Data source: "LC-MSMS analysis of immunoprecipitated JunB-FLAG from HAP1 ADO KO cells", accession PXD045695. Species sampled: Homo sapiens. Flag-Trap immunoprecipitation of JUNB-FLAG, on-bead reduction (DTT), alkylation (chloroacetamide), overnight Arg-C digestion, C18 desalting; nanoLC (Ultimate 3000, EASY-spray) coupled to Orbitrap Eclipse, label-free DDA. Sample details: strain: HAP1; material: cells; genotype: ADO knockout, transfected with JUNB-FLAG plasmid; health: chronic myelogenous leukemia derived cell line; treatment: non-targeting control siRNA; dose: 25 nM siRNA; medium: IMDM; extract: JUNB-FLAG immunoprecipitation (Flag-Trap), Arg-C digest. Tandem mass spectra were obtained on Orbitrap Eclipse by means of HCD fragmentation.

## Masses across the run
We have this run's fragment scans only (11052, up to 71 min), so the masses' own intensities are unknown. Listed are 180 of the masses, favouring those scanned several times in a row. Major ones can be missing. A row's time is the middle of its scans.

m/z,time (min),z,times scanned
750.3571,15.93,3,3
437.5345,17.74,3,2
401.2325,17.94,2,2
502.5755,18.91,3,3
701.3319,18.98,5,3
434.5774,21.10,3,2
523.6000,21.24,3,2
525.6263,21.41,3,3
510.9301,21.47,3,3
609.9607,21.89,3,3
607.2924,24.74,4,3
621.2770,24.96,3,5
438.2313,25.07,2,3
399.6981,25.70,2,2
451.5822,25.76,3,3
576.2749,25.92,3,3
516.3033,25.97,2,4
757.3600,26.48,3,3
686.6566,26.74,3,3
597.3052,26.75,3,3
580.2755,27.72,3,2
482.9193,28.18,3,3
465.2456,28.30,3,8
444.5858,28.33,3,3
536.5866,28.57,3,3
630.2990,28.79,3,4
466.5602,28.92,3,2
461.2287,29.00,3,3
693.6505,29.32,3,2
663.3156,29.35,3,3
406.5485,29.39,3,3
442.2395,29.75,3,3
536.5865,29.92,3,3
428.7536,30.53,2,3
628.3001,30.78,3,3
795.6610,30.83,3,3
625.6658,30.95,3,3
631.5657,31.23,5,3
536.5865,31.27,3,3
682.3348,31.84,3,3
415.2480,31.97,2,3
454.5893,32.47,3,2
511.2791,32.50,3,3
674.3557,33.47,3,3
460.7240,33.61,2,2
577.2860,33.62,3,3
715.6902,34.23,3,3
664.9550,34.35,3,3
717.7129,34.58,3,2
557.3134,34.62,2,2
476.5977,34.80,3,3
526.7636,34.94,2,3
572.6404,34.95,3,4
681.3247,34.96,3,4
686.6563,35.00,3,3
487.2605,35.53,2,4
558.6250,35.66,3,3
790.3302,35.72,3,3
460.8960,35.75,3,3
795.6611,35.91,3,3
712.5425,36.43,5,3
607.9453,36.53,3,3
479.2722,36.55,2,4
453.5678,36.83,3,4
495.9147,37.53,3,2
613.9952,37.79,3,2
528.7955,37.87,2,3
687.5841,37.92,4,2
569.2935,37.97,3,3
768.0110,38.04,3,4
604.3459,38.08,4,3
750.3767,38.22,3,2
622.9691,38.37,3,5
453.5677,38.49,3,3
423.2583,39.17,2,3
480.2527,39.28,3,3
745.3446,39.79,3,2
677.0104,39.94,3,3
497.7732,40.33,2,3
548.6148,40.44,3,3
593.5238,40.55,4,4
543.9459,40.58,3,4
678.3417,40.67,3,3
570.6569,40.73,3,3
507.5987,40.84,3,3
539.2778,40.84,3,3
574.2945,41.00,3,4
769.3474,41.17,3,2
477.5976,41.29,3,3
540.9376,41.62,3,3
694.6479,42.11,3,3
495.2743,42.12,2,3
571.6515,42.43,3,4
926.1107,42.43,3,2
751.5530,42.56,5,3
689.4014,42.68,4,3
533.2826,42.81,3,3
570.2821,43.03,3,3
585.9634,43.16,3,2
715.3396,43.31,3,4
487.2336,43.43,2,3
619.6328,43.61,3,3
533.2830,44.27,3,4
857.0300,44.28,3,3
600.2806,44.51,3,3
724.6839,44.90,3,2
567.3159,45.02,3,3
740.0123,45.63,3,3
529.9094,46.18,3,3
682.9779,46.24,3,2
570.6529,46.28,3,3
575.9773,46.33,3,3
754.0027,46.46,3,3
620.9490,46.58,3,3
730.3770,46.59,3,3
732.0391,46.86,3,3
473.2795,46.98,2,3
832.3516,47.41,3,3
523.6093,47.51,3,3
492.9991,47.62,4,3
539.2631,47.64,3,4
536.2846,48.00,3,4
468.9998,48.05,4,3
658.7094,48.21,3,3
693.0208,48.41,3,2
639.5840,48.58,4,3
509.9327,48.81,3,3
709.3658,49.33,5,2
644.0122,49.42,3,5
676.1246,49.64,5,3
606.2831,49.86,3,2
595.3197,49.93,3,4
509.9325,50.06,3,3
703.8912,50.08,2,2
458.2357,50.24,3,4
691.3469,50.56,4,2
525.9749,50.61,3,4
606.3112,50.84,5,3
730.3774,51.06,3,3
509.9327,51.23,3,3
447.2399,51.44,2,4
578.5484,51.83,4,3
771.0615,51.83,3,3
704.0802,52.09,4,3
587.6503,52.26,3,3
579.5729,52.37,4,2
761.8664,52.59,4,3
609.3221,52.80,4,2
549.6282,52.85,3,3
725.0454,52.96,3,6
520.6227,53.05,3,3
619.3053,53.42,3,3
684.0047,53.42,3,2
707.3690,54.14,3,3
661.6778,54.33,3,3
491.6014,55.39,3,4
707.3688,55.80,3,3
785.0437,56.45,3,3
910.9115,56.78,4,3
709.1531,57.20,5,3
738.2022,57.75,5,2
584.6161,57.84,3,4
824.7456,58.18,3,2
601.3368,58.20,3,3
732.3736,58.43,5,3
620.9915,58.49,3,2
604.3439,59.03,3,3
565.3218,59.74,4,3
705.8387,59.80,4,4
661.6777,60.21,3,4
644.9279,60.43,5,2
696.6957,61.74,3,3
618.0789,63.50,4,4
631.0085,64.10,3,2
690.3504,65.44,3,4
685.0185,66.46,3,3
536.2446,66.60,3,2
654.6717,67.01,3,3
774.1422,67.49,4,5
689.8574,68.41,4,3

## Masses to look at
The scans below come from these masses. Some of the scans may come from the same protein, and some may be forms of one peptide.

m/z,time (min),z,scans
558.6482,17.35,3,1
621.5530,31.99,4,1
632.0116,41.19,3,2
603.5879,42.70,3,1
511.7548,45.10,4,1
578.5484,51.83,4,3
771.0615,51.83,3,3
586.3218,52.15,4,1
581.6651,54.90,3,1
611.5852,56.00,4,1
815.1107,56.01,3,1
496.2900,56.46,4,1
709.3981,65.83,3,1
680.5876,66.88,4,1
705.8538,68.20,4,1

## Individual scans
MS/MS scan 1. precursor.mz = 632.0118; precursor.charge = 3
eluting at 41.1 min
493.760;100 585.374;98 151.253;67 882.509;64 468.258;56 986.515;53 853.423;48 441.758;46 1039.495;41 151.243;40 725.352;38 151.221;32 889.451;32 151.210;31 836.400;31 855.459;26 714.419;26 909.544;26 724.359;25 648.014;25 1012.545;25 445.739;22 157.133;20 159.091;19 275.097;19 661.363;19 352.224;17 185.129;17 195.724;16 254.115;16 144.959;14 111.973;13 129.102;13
Fragment assignments:
m/z 157.133: a2
m/z 185.129: b2
m/z 441.758: y8^2+
m/z 585.374: y5
m/z 714.419: y6
m/z 855.459: y17^2+
m/z 882.509: y8
Proposed peptide: LAGPGC(+57.02)KAGLSPAEPLLSR (60%) / other (40%)

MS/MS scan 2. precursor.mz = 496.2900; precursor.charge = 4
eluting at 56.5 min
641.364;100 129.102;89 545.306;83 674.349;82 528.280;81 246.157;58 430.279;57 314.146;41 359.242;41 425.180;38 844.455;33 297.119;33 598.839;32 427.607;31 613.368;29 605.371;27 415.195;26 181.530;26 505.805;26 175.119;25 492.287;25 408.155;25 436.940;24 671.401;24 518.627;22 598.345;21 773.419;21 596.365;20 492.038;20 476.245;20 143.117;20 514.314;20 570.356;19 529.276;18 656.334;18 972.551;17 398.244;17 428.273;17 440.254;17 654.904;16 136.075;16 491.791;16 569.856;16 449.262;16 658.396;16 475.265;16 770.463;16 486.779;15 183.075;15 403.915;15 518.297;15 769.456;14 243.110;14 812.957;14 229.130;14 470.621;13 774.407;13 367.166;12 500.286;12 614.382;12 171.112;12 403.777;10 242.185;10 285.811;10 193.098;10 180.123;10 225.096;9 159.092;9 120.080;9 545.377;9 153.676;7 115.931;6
Fragment assignments:
m/z 143.117: internal AV-CO
m/z 171.112: internal AV
m/z 175.119: y1
m/z 180.123: y3^2+
m/z 229.130: y2-NH3
m/z 242.185: internal LK
m/z 246.157: y2
m/z 359.242: y3
m/z 403.915: b10^3+
m/z 415.195: b3
m/z 430.279: y4
m/z 436.940: b11^3+
m/z 440.254: b7-H2O^2+
m/z 449.262: b7^2+
m/z 486.779: y9^2+
m/z 491.791: prec-H2O^4+
m/z 492.038: prec-NH3^4+
m/z 492.287: prec-NH3^4+ isotope
m/z 500.286: a4
m/z 505.805: b8^2+
m/z 518.297: b13^3+
m/z 518.627: b13^3+ isotope
m/z 528.280: b4
m/z 545.306: y5
m/z 569.856: b9^2+
m/z 570.356: b9^2+ isotope
m/z 596.365: b10-H2O^2+
m/z 598.345: y11-H2O^2+
m/z 598.839: y11-NH3^2+
m/z 605.371: b10^2+
m/z 613.368: a5
m/z 641.364: b5
m/z 654.904: b11^2+
m/z 656.334: y6-H2O
m/z 671.401: y12^2+
m/z 674.349: y6
m/z 769.456: b6
m/z 773.419: y7
m/z 844.455: y8
m/z 972.551: y9
Proposed peptide: REELLKQLKAVEDAIAR (99%)

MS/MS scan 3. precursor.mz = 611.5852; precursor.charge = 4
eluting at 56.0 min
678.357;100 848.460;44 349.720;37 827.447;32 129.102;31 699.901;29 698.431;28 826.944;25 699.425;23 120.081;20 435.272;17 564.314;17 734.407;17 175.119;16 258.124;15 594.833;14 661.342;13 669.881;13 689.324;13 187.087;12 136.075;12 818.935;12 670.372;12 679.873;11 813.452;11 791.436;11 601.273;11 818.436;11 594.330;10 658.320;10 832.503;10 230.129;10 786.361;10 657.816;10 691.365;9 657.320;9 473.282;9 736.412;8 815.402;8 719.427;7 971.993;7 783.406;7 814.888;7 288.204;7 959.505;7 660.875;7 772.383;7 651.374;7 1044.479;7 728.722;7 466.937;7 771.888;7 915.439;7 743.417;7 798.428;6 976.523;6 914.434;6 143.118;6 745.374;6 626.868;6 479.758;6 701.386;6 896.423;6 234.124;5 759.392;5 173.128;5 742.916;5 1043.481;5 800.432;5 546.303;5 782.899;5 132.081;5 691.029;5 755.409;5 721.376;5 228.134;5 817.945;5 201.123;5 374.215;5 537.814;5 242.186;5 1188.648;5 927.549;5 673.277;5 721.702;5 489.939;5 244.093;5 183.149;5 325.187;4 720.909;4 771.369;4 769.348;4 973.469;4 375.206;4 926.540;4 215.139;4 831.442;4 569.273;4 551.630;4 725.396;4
Fragment assignments:
m/z 120.081: imm(F)
m/z 175.119: y1
m/z 288.204: y2
m/z 435.272: y3
m/z 479.758: y8-H2O^2+
m/z 489.939: b13^3+
m/z 546.303: y4-H2O
m/z 551.630: b15^3+
m/z 564.314: y4
m/z 660.875: b12-H2O^2+
m/z 669.881: b12^2+
m/z 678.357: y5
m/z 719.427: b6
m/z 725.396: b13-H2O^2+
m/z 728.722: y19^3+
m/z 734.407: b13^2+
m/z 791.436: y6
m/z 798.428: b14^2+
m/z 817.945: b15-H2O^2+
m/z 818.436: b15-NH3^2+
m/z 818.935: b15-NH3^2+ isotope
m/z 826.944: b15^2+
m/z 827.447: b15^2+ isotope
m/z 831.442: y7-NH3
m/z 832.503: b7
m/z 848.460: y7
m/z 959.505: y8-NH3
m/z 976.523: y8
Proposed peptide: KMKFALLKGSFSEQGINEFLR (99%)
Probably mixed in: AWLKEGGGDEPLNFLDPKVAQR, 4+, precursor 610.82. Ions: b2 258.124, y3 374.215, y4 473.282, y6 698.431, y7 813.452, b9 914.434, y8 926.540, b10 1043.481

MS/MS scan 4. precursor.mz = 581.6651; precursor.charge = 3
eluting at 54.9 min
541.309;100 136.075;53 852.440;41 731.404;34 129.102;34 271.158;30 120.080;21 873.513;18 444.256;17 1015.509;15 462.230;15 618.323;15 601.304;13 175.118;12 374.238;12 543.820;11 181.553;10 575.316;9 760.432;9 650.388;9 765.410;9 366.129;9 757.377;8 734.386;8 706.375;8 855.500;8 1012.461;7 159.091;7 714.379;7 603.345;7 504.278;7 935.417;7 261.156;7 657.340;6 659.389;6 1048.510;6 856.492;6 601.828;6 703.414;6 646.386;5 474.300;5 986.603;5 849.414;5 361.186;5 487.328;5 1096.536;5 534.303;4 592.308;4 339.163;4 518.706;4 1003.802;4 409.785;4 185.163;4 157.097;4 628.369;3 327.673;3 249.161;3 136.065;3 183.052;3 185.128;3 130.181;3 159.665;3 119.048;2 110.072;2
Fragment assignments:
m/z 120.080: imm(F)
m/z 129.102: a2
m/z 157.097: b2
m/z 175.118: y1
m/z 271.158: y5^2+
m/z 361.186: internal VFN
m/z 444.256: y4
m/z 541.309: y5
m/z 659.389: b6
m/z 757.377: y7
m/z 760.432: b7
m/z 855.500: b8-H2O
m/z 856.492: b8-NH3
m/z 873.513: b8
m/z 986.603: b9
Proposed peptide: GVFNKLTLLTDPPTAR (99%)

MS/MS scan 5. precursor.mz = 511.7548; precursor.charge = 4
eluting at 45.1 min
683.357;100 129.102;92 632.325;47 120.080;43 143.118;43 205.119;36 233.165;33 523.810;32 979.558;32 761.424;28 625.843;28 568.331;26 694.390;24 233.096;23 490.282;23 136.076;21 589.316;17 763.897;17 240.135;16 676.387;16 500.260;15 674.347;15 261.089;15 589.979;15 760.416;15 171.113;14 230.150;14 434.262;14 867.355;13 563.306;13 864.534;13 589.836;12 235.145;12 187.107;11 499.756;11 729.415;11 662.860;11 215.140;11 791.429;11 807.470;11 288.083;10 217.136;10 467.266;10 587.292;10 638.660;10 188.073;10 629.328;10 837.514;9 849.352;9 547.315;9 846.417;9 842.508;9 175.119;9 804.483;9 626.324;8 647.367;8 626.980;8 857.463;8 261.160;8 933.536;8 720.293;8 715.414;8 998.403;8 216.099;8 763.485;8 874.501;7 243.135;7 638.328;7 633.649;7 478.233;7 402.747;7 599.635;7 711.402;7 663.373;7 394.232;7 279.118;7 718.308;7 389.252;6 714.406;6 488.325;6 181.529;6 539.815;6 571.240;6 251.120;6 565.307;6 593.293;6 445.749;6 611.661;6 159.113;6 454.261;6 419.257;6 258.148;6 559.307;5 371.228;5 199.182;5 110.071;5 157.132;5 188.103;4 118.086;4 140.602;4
Fragment assignments:
m/z 118.086: y1
m/z 120.080: imm(F)
m/z 187.107: y2-H2O
m/z 205.119: y2
m/z 233.096: a2
m/z 261.089: b2
m/z 371.228: internal LEK
m/z 394.232: y7-NH3^2+
m/z 402.747: y7^2+
m/z 434.262: y4
m/z 467.266: y8^2+
m/z 478.233: internal KSDF
m/z 523.810: y9^2+
m/z 563.306: y5
m/z 638.328: y16^3+
m/z 638.660: y16^3+ isotope
m/z 662.860: y11^2+
m/z 676.387: y6
m/z 720.293: b6
m/z 763.897: y13^2+
m/z 804.483: y7
m/z 849.352: b7-H2O
m/z 867.355: b7
m/z 933.536: y8
m/z 998.403: b8
Proposed peptide: MEEKSDFMLEKLETKSV (99%)

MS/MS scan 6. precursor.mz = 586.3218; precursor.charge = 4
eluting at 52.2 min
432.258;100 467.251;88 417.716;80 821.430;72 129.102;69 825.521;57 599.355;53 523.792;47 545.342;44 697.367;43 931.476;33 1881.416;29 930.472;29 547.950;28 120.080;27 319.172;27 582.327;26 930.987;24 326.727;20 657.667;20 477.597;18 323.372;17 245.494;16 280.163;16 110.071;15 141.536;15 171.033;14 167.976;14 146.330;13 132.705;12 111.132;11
Fragment assignments:
m/z 110.071: imm(H)
m/z 120.080: imm(F)
m/z 319.172: y3
m/z 432.258: y4
m/z 545.342: y5
m/z 547.950: y15^3+
m/z 821.430: y15^2+
m/z 930.472: y17^2+
Proposed peptide: KILQAFPDMHNSSISKILGSR (90%)

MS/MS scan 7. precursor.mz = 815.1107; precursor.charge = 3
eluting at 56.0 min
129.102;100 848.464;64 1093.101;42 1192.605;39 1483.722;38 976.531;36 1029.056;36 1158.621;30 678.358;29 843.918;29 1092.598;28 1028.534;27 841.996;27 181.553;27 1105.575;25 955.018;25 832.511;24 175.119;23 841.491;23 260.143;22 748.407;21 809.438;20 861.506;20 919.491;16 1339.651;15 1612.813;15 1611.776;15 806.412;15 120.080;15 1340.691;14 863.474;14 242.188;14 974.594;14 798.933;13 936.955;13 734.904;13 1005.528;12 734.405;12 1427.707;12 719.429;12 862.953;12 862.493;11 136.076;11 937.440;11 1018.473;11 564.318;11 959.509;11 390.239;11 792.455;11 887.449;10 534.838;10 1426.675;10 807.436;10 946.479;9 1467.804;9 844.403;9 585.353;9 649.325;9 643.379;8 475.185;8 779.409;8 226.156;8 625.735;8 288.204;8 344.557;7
The same neutral mass as scan 3, at another charge and at about the same time. Shared peaks include scan 3's b7, b13^2+, y1, y2, y4, y5, y7 and y8.
Fragment assignments:
m/z 120.080: imm(F)
m/z 175.119: y1
m/z 242.188: internal LK
m/z 260.143: b2
m/z 288.204: y2
m/z 564.318: y4
m/z 678.358: y5
m/z 719.429: b6
m/z 734.405: b13^2+
m/z 734.904: b13^2+ isotope
m/z 806.412: y14^2+
m/z 809.438: prec-NH3^3+
m/z 832.511: b7
m/z 848.464: y7
m/z 862.953: y15^2+
m/z 919.491: y16^2+
m/z 955.018: y17^2+
m/z 959.509: y8-NH3
m/z 976.531: y8
m/z 1028.534: y18^2+
m/z 1092.598: y19^2+
m/z 1093.101: y19^2+ isotope
m/z 1105.575: y9
m/z 1192.605: y10
m/z 1339.651: y11
m/z 1467.804: b13
m/z 1483.722: y13
Proposed peptide: KMKFALLKGSFSEQGINEFLR (99%)

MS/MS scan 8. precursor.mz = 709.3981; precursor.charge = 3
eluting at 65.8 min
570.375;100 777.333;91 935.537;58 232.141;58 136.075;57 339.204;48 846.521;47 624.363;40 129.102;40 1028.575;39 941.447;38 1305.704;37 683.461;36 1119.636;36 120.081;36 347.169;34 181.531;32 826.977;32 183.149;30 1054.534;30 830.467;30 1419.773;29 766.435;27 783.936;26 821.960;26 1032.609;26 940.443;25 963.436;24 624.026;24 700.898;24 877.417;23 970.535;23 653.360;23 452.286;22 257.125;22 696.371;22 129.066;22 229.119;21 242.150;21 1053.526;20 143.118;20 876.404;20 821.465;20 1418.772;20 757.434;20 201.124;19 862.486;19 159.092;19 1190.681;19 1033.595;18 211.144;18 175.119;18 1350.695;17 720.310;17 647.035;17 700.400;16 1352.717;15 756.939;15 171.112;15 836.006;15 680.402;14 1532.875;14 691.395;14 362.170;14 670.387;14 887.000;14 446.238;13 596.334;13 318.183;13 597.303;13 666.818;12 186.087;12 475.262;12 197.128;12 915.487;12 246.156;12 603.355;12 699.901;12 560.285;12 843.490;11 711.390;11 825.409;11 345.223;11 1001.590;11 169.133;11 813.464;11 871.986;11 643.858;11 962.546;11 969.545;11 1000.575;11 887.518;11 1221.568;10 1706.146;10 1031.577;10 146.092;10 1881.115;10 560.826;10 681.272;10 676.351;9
Fragment assignments:
m/z 129.066: b2
m/z 136.075: imm(Y)
m/z 159.092: imm(W)
m/z 175.119: y1
m/z 232.141: y2
m/z 257.125: b3
m/z 339.204: internal QPL
m/z 345.223: y3
m/z 452.286: internal PLQL
m/z 570.375: y5
m/z 624.026: y16^3+
m/z 624.363: y16^3+ isotope
m/z 653.360: y11^2+
m/z 680.402: internal PLQLLD
m/z 683.461: y6
m/z 700.898: y12-H2O^2+
m/z 757.434: y13-H2O^2+
m/z 766.435: y13^2+
m/z 821.465: y14-H2O^2+
m/z 821.960: y14-NH3^2+
m/z 830.467: y14^2+
m/z 846.521: y7
m/z 887.000: y15^2+
m/z 935.537: y16^2+
m/z 1032.609: y8
m/z 1119.636: y9
m/z 1190.681: y10
m/z 1305.704: y11
m/z 1418.772: y12
m/z 1419.773: y12 isotope
Proposed peptide: AGQPLQLLDASWYLPKLGR (99%)
Probably mixed in: SLARELSGTIKEILGTAQSVGC(+57.02)NVDGR, 4+, precursor 708.62. Ions: b2 201.124, y3 347.169, y4 446.238, y5 560.285, b6 670.387, y6 720.310, y7 777.333, y8 876.404, b9 915.487, y9 963.436, b10 1028.575

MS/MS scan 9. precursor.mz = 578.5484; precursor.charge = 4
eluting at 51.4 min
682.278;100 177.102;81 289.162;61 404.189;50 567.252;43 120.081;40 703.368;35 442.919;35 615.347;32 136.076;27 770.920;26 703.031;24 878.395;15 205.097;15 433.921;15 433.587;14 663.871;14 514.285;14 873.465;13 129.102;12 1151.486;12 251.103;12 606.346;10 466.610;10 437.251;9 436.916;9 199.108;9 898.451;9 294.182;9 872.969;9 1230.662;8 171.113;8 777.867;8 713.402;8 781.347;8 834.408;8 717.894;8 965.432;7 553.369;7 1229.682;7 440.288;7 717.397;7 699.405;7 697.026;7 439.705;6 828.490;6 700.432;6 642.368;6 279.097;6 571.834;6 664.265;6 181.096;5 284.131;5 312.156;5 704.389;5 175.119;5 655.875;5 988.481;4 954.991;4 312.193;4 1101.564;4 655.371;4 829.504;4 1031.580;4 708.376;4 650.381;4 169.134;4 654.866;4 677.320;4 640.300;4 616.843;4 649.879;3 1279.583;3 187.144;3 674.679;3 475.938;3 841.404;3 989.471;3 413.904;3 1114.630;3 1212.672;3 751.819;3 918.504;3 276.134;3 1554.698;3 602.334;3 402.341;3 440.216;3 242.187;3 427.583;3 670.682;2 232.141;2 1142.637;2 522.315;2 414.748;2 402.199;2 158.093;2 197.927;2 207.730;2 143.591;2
Fragment assignments:
m/z 120.081: imm(F)
m/z 136.076: imm(Y)
m/z 158.093: y1-NH3
m/z 171.113: internal PT-CO
m/z 175.119: y1
m/z 177.102: a2
m/z 181.096: internal PT-H2O
m/z 199.108: internal PT
m/z 205.097: b2
m/z 232.141: y2
m/z 242.187: internal IK
m/z 251.103: internal DY-CO
m/z 276.134: internal FQ
m/z 279.097: internal DY
m/z 284.131: y5^2+
m/z 289.162: y3
m/z 294.182: internal PTI-H2O
m/z 312.156: internal PVD
m/z 312.193: internal PTI
m/z 402.199: internal KGES
m/z 404.189: y4
m/z 439.705: y8^2+
m/z 440.288: internal PTIK
m/z 553.369: internal PTIKI
m/z 567.252: y5
m/z 571.834: b10-H2O^2+
m/z 640.300: y12^2+
m/z 664.265: y6-H2O
m/z 670.682: y18^3+
m/z 682.278: y6
m/z 703.031: y19^3+
m/z 703.368: y19^3+ isotope
m/z 717.397: b13^2+
m/z 717.894: b13^2+ isotope
m/z 777.867: y14^2+
m/z 781.347: y7
m/z 834.408: y15^2+
m/z 872.969: b16^2+
m/z 873.465: b16^2+ isotope
m/z 878.395: y8
m/z 898.451: y16^2+
m/z 954.991: y17^2+
m/z 965.432: y9
m/z 1151.486: y11
m/z 1279.583: y12
Proposed peptide: GFPTIKIFQKGESPVDYDGGR (99%)

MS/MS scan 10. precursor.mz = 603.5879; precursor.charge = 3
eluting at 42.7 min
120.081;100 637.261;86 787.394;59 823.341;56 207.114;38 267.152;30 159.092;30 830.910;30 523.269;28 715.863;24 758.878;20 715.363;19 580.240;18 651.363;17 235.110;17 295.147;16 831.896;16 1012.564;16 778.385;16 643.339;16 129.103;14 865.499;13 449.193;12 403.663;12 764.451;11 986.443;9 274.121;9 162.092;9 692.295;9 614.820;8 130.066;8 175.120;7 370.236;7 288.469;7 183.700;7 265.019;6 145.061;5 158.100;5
Fragment assignments:
m/z 120.081: imm(F)
m/z 159.092: imm(W)
m/z 175.120: y1
m/z 267.152: a2
m/z 295.147: b2
m/z 403.663: y6-NH3^2+
m/z 449.193: y3
m/z 580.240: y4
m/z 637.261: y5
m/z 692.295: y11^2+
m/z 823.341: y6
Proposed peptide: FFMKGNC(+57.02)TWGMNC(+57.02)R (99%)

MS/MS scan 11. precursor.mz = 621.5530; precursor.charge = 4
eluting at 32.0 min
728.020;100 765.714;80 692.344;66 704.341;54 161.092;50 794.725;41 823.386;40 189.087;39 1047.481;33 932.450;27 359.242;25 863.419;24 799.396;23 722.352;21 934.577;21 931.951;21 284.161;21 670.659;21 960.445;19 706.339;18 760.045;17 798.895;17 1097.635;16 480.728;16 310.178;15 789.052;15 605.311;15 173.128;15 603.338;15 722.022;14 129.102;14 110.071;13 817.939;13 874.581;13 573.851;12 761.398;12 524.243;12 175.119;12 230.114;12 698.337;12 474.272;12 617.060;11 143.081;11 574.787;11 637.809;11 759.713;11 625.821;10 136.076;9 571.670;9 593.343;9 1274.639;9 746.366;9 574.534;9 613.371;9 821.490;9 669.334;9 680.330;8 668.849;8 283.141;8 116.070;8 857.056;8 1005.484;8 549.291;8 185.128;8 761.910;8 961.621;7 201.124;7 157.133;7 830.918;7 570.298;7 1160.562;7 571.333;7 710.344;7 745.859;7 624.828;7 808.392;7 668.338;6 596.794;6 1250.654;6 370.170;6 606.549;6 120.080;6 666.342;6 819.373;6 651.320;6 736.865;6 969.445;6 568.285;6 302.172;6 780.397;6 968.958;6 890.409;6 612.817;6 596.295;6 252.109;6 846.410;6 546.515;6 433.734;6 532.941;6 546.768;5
Fragment assignments:
m/z 110.071: imm(H)
m/z 120.080: imm(F)
m/z 157.133: internal LA-CO
m/z 161.092: a2
m/z 173.128: internal SL-CO
m/z 175.119: y1
m/z 185.128: internal LA
m/z 189.087: b2
m/z 201.124: internal SL
m/z 252.109: internal HN
m/z 284.161: b3-H2O
m/z 302.172: b3
m/z 359.242: y3
m/z 474.272: y4
m/z 480.728: y8^2+
m/z 524.243: y9^2+
m/z 574.534: y20^4+
m/z 574.787: y20^4+ isotope
m/z 596.295: y21^4+
m/z 596.794: b11-NH3^2+
m/z 605.311: y5
m/z 617.060: prec-H2O^4+
m/z 637.809: y11^2+
m/z 670.659: b18^3+
m/z 692.344: y6
m/z 704.341: y18^3+
m/z 706.339: y12^2+
m/z 728.020: y19^3+
m/z 765.714: y20^3+
m/z 794.725: y21^3+
m/z 798.895: y14^2+
m/z 799.396: y14^2+ isotope
m/z 823.386: y7
m/z 830.918: b15^2+
m/z 863.419: y15^2+
m/z 931.951: y16^2+
m/z 932.450: y16^2+ isotope
m/z 960.445: y8
m/z 1005.484: b18^2+
m/z 1047.481: y9
m/z 1160.562: y10
Proposed peptide: TSLATFHEGKHNISHMSMDIAR (99%)

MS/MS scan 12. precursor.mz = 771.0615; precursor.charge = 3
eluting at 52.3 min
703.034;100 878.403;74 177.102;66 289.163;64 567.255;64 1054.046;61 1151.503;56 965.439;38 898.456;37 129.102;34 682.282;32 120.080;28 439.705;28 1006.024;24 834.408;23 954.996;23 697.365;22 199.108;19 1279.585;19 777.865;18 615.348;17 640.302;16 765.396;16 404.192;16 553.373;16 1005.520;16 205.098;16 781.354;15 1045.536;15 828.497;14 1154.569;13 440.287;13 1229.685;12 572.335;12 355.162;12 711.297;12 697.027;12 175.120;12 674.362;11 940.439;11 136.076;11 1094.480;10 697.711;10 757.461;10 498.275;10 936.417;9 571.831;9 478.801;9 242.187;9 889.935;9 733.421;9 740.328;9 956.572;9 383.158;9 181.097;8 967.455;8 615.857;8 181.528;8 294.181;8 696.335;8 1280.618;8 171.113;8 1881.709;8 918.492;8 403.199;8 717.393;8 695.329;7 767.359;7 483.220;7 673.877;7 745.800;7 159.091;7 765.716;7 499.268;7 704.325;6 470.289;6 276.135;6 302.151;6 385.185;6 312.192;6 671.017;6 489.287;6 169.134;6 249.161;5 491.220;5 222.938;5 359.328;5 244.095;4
The same neutral mass as scan 9, at another charge. The peaks in common include that scan's y11, y12, y12^2+, y14^2+, y15^2+, y16^2+, y17^2+ and y19^3+.
Fragment assignments:
m/z 120.080: imm(F)
m/z 136.076: imm(Y)
m/z 171.113: internal PT-CO
m/z 175.120: y1
m/z 177.102: a2
m/z 181.097: internal PT-H2O
m/z 199.108: internal PT
m/z 205.098: b2
m/z 242.187: internal IK
m/z 276.135: internal FQ
m/z 289.163: y3
m/z 294.181: internal PTI-H2O
m/z 302.151: b3
m/z 312.192: internal PTI
m/z 385.185: b4-H2O
m/z 403.199: b4
m/z 404.192: y4
m/z 439.705: y8^2+
m/z 440.287: internal PTIK
m/z 483.220: y9^2+
m/z 498.275: b5-H2O
m/z 553.373: internal PTIKI
m/z 567.255: y5
m/z 572.335: b10-NH3^2+
m/z 640.302: y12^2+
m/z 673.877: b12^2+
m/z 682.282: y6
m/z 695.329: y13-H2O^2+
m/z 703.034: y19^3+
m/z 704.325: y13^2+
m/z 717.393: b13^2+
m/z 757.461: b7
m/z 765.396: prec-NH3^3+
m/z 777.865: y14^2+
m/z 781.354: y7
m/z 834.408: y15^2+
m/z 878.403: y8
m/z 889.935: y16-NH3^2+
m/z 898.456: y16^2+
m/z 954.996: y17^2+
m/z 965.439: y9
m/z 1005.520: y18^2+
m/z 1006.024: y18^2+ isotope
m/z 1045.536: y19-NH3^2+
m/z 1054.046: y19^2+
m/z 1094.480: y10
m/z 1151.503: y11
m/z 1279.585: y12
Proposed peptide: GFPTIKIFQKGESPVDYDGGR (99%)

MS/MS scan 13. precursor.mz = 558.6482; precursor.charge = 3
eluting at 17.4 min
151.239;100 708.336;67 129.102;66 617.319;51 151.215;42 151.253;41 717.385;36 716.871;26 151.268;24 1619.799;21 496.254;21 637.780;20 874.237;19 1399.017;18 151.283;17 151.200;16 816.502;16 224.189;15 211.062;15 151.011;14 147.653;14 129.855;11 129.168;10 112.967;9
Fragment assignments:
m/z 496.254: y4
m/z 617.319: y11^2+
m/z 708.336: y6
m/z 716.871: y13^2+
Proposed peptide: IKAKPVNSKPDSAYR (90%)

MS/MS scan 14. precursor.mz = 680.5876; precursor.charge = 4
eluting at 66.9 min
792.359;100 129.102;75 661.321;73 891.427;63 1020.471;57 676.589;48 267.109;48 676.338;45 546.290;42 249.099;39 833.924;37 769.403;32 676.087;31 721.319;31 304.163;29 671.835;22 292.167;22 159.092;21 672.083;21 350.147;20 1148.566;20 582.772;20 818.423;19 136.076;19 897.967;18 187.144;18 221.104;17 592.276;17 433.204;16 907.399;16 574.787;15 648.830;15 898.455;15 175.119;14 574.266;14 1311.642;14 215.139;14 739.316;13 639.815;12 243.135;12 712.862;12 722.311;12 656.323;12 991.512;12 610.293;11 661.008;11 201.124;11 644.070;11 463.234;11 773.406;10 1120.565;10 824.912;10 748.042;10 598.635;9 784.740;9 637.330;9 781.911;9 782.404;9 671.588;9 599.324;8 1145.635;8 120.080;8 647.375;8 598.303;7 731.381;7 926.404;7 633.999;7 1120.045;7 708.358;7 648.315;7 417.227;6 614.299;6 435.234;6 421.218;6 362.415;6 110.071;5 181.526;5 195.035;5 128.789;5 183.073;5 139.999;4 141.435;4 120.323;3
Fragment assignments:
m/z 110.071: imm(H)
m/z 136.076: imm(Y)
m/z 159.092: imm(W)
m/z 175.119: y1
m/z 187.144: internal TI-CO
m/z 215.139: internal TI
m/z 243.135: internal IE
m/z 249.099: b2-H2O
m/z 267.109: b2
m/z 292.167: internal YK
m/z 304.163: y2
m/z 350.147: b3-H2O
m/z 433.204: y3
m/z 463.234: b4-H2O
m/z 546.290: y4
m/z 574.787: y9^2+
m/z 582.772: b9-H2O^2+
m/z 592.276: b5-H2O
m/z 610.293: b5
m/z 639.815: b10-NH3^2+
m/z 648.315: b10^2+
m/z 656.323: y10^2+
m/z 661.008: y15^3+
m/z 661.321: y5
m/z 676.087: prec-H2O^4+
m/z 676.338: prec-NH3^4+
m/z 676.589: prec-NH3^4+ isotope
m/z 712.862: y11^2+
m/z 721.319: b6-H2O
m/z 739.316: b6
m/z 769.403: y12^2+
m/z 784.740: y18^3+
m/z 792.359: y6
m/z 818.423: y19^3+
m/z 824.912: y13-H2O^2+
m/z 833.924: y13^2+
m/z 891.427: y7
m/z 897.967: y14^2+
m/z 907.399: b7-H2O
m/z 1020.471: y8
m/z 1120.045: y17^2+
m/z 1148.566: y9
m/z 1311.642: y10
Proposed peptide: EHTIEEWKELIYKEVMDLEER (99%)

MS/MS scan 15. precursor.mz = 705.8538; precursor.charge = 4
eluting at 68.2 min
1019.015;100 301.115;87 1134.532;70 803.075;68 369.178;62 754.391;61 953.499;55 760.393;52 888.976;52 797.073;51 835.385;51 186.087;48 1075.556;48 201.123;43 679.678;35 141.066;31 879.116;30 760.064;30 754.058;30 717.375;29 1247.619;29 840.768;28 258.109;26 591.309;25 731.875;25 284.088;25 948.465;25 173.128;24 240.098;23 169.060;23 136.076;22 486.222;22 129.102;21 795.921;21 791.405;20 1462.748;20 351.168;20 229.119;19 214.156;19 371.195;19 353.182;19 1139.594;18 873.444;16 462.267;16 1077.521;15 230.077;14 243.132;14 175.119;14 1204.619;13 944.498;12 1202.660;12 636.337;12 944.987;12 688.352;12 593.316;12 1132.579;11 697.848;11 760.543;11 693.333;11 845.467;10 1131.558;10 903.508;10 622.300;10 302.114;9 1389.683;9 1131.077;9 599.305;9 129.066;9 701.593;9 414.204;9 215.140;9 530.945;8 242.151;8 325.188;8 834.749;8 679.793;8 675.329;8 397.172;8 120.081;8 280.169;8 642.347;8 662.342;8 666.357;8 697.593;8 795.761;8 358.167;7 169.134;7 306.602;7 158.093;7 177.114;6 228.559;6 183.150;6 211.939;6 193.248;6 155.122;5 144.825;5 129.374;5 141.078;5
Fragment assignments:
m/z 158.093: a2
m/z 169.060: b2-NH3
m/z 173.128: internal SL-CO
m/z 175.119: y1
m/z 186.087: b2
m/z 201.123: internal SL
m/z 214.156: internal QI-CO
m/z 215.140: internal LE-CO
m/z 229.119: internal DL
m/z 230.077: internal ND
m/z 240.098: internal EQ-H2O
m/z 242.151: internal QI
m/z 243.132: internal LE
m/z 258.109: internal EQ
m/z 284.088: b3-NH3
m/z 301.115: b3
m/z 353.182: internal LEQ-H2O
m/z 371.195: internal LEQ
m/z 397.172: b4-NH3
m/z 414.204: b4
m/z 462.267: y4
m/z 486.222: internal DLEQ
m/z 530.945: y14^3+
m/z 591.309: y5
m/z 679.678: y18^3+
m/z 688.352: y12^2+
m/z 701.593: prec-NH3^4+
m/z 717.375: y19^3+
m/z 731.875: y13^2+
m/z 760.064: y20^3+
m/z 760.393: y20^3+ isotope
m/z 795.921: y14^2+
m/z 803.075: y21^3+
m/z 835.385: y7
m/z 840.768: y22^3+
m/z 845.467: y15^2+
m/z 879.116: y23^3+
m/z 888.976: y16^2+
m/z 944.498: y17-H2O^2+
m/z 944.987: y17-NH3^2+
m/z 948.465: y8
m/z 953.499: y17^2+
m/z 1019.015: y18^2+
m/z 1075.556: y19^2+
m/z 1077.521: y9
m/z 1131.077: y20-NH3^2+
m/z 1134.532: y10
m/z 1139.594: y20^2+
m/z 1247.619: y11
m/z 1462.748: y13
Proposed peptide: ANDLEQIMESVKSKIGELEDESLSR (99%)

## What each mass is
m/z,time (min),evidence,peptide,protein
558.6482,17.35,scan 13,IKAKPVNSKPDSAYR,ACSL3
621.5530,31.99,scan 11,TSLATFHEGKHNISHMSMDIAR,WDFY1
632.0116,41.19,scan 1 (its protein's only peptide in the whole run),LAGPGC(+57.02)KAGLSPAEPLLSR (uncertain),"MED26, if the peptide is right (rests on one peptide)"
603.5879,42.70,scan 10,FFMKGNC(+57.02)TWGMNC(+57.02)R,ZC3H18
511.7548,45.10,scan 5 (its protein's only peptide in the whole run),MEEKSDFMLEKLETKSV,HJURP (rests on one peptide)
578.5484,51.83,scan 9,GFPTIKIFQKGESPVDYDGGR,PDIA6
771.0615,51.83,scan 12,GFPTIKIFQKGESPVDYDGGR,PDIA6
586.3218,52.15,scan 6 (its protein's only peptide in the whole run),KILQAFPDMHNSSISKILGSR,SOX13 (rests on one peptide)
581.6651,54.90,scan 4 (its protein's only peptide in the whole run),GVFNKLTLLTDPPTAR,VPS11 (rests on one peptide)
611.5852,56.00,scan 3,KMKFALLKGSFSEQGINEFLR,PDIA6
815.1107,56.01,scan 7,KMKFALLKGSFSEQGINEFLR,PDIA6
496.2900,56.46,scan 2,REELLKQLKAVEDAIAR,ZC3H18
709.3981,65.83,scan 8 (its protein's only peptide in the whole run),AGQPLQLLDASWYLPKLGR,MPST (rests on one peptide)
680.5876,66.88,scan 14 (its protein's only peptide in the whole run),EHTIEEWKELIYKEVMDLEER,MAPK8 (rests on one peptide)
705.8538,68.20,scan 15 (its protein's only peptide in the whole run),ANDLEQIMESVKSKIGELEDESLSR,CEP70 (rests on one peptide)

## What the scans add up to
- Scans 2 and 10: 2 peptides of Zinc finger CCCH domain-containing protein 18 (ZC3H18, Q86VM9). These scans cover residues 226-239 and 928-944 of its 953 residues.
- Scans 3, 7, 9 and 12: 2 peptides of Protein disulfide-isomerase A6 (PDIA6, Q15084). These scans cover residues 236-256 and 366-386 of its 440 residues.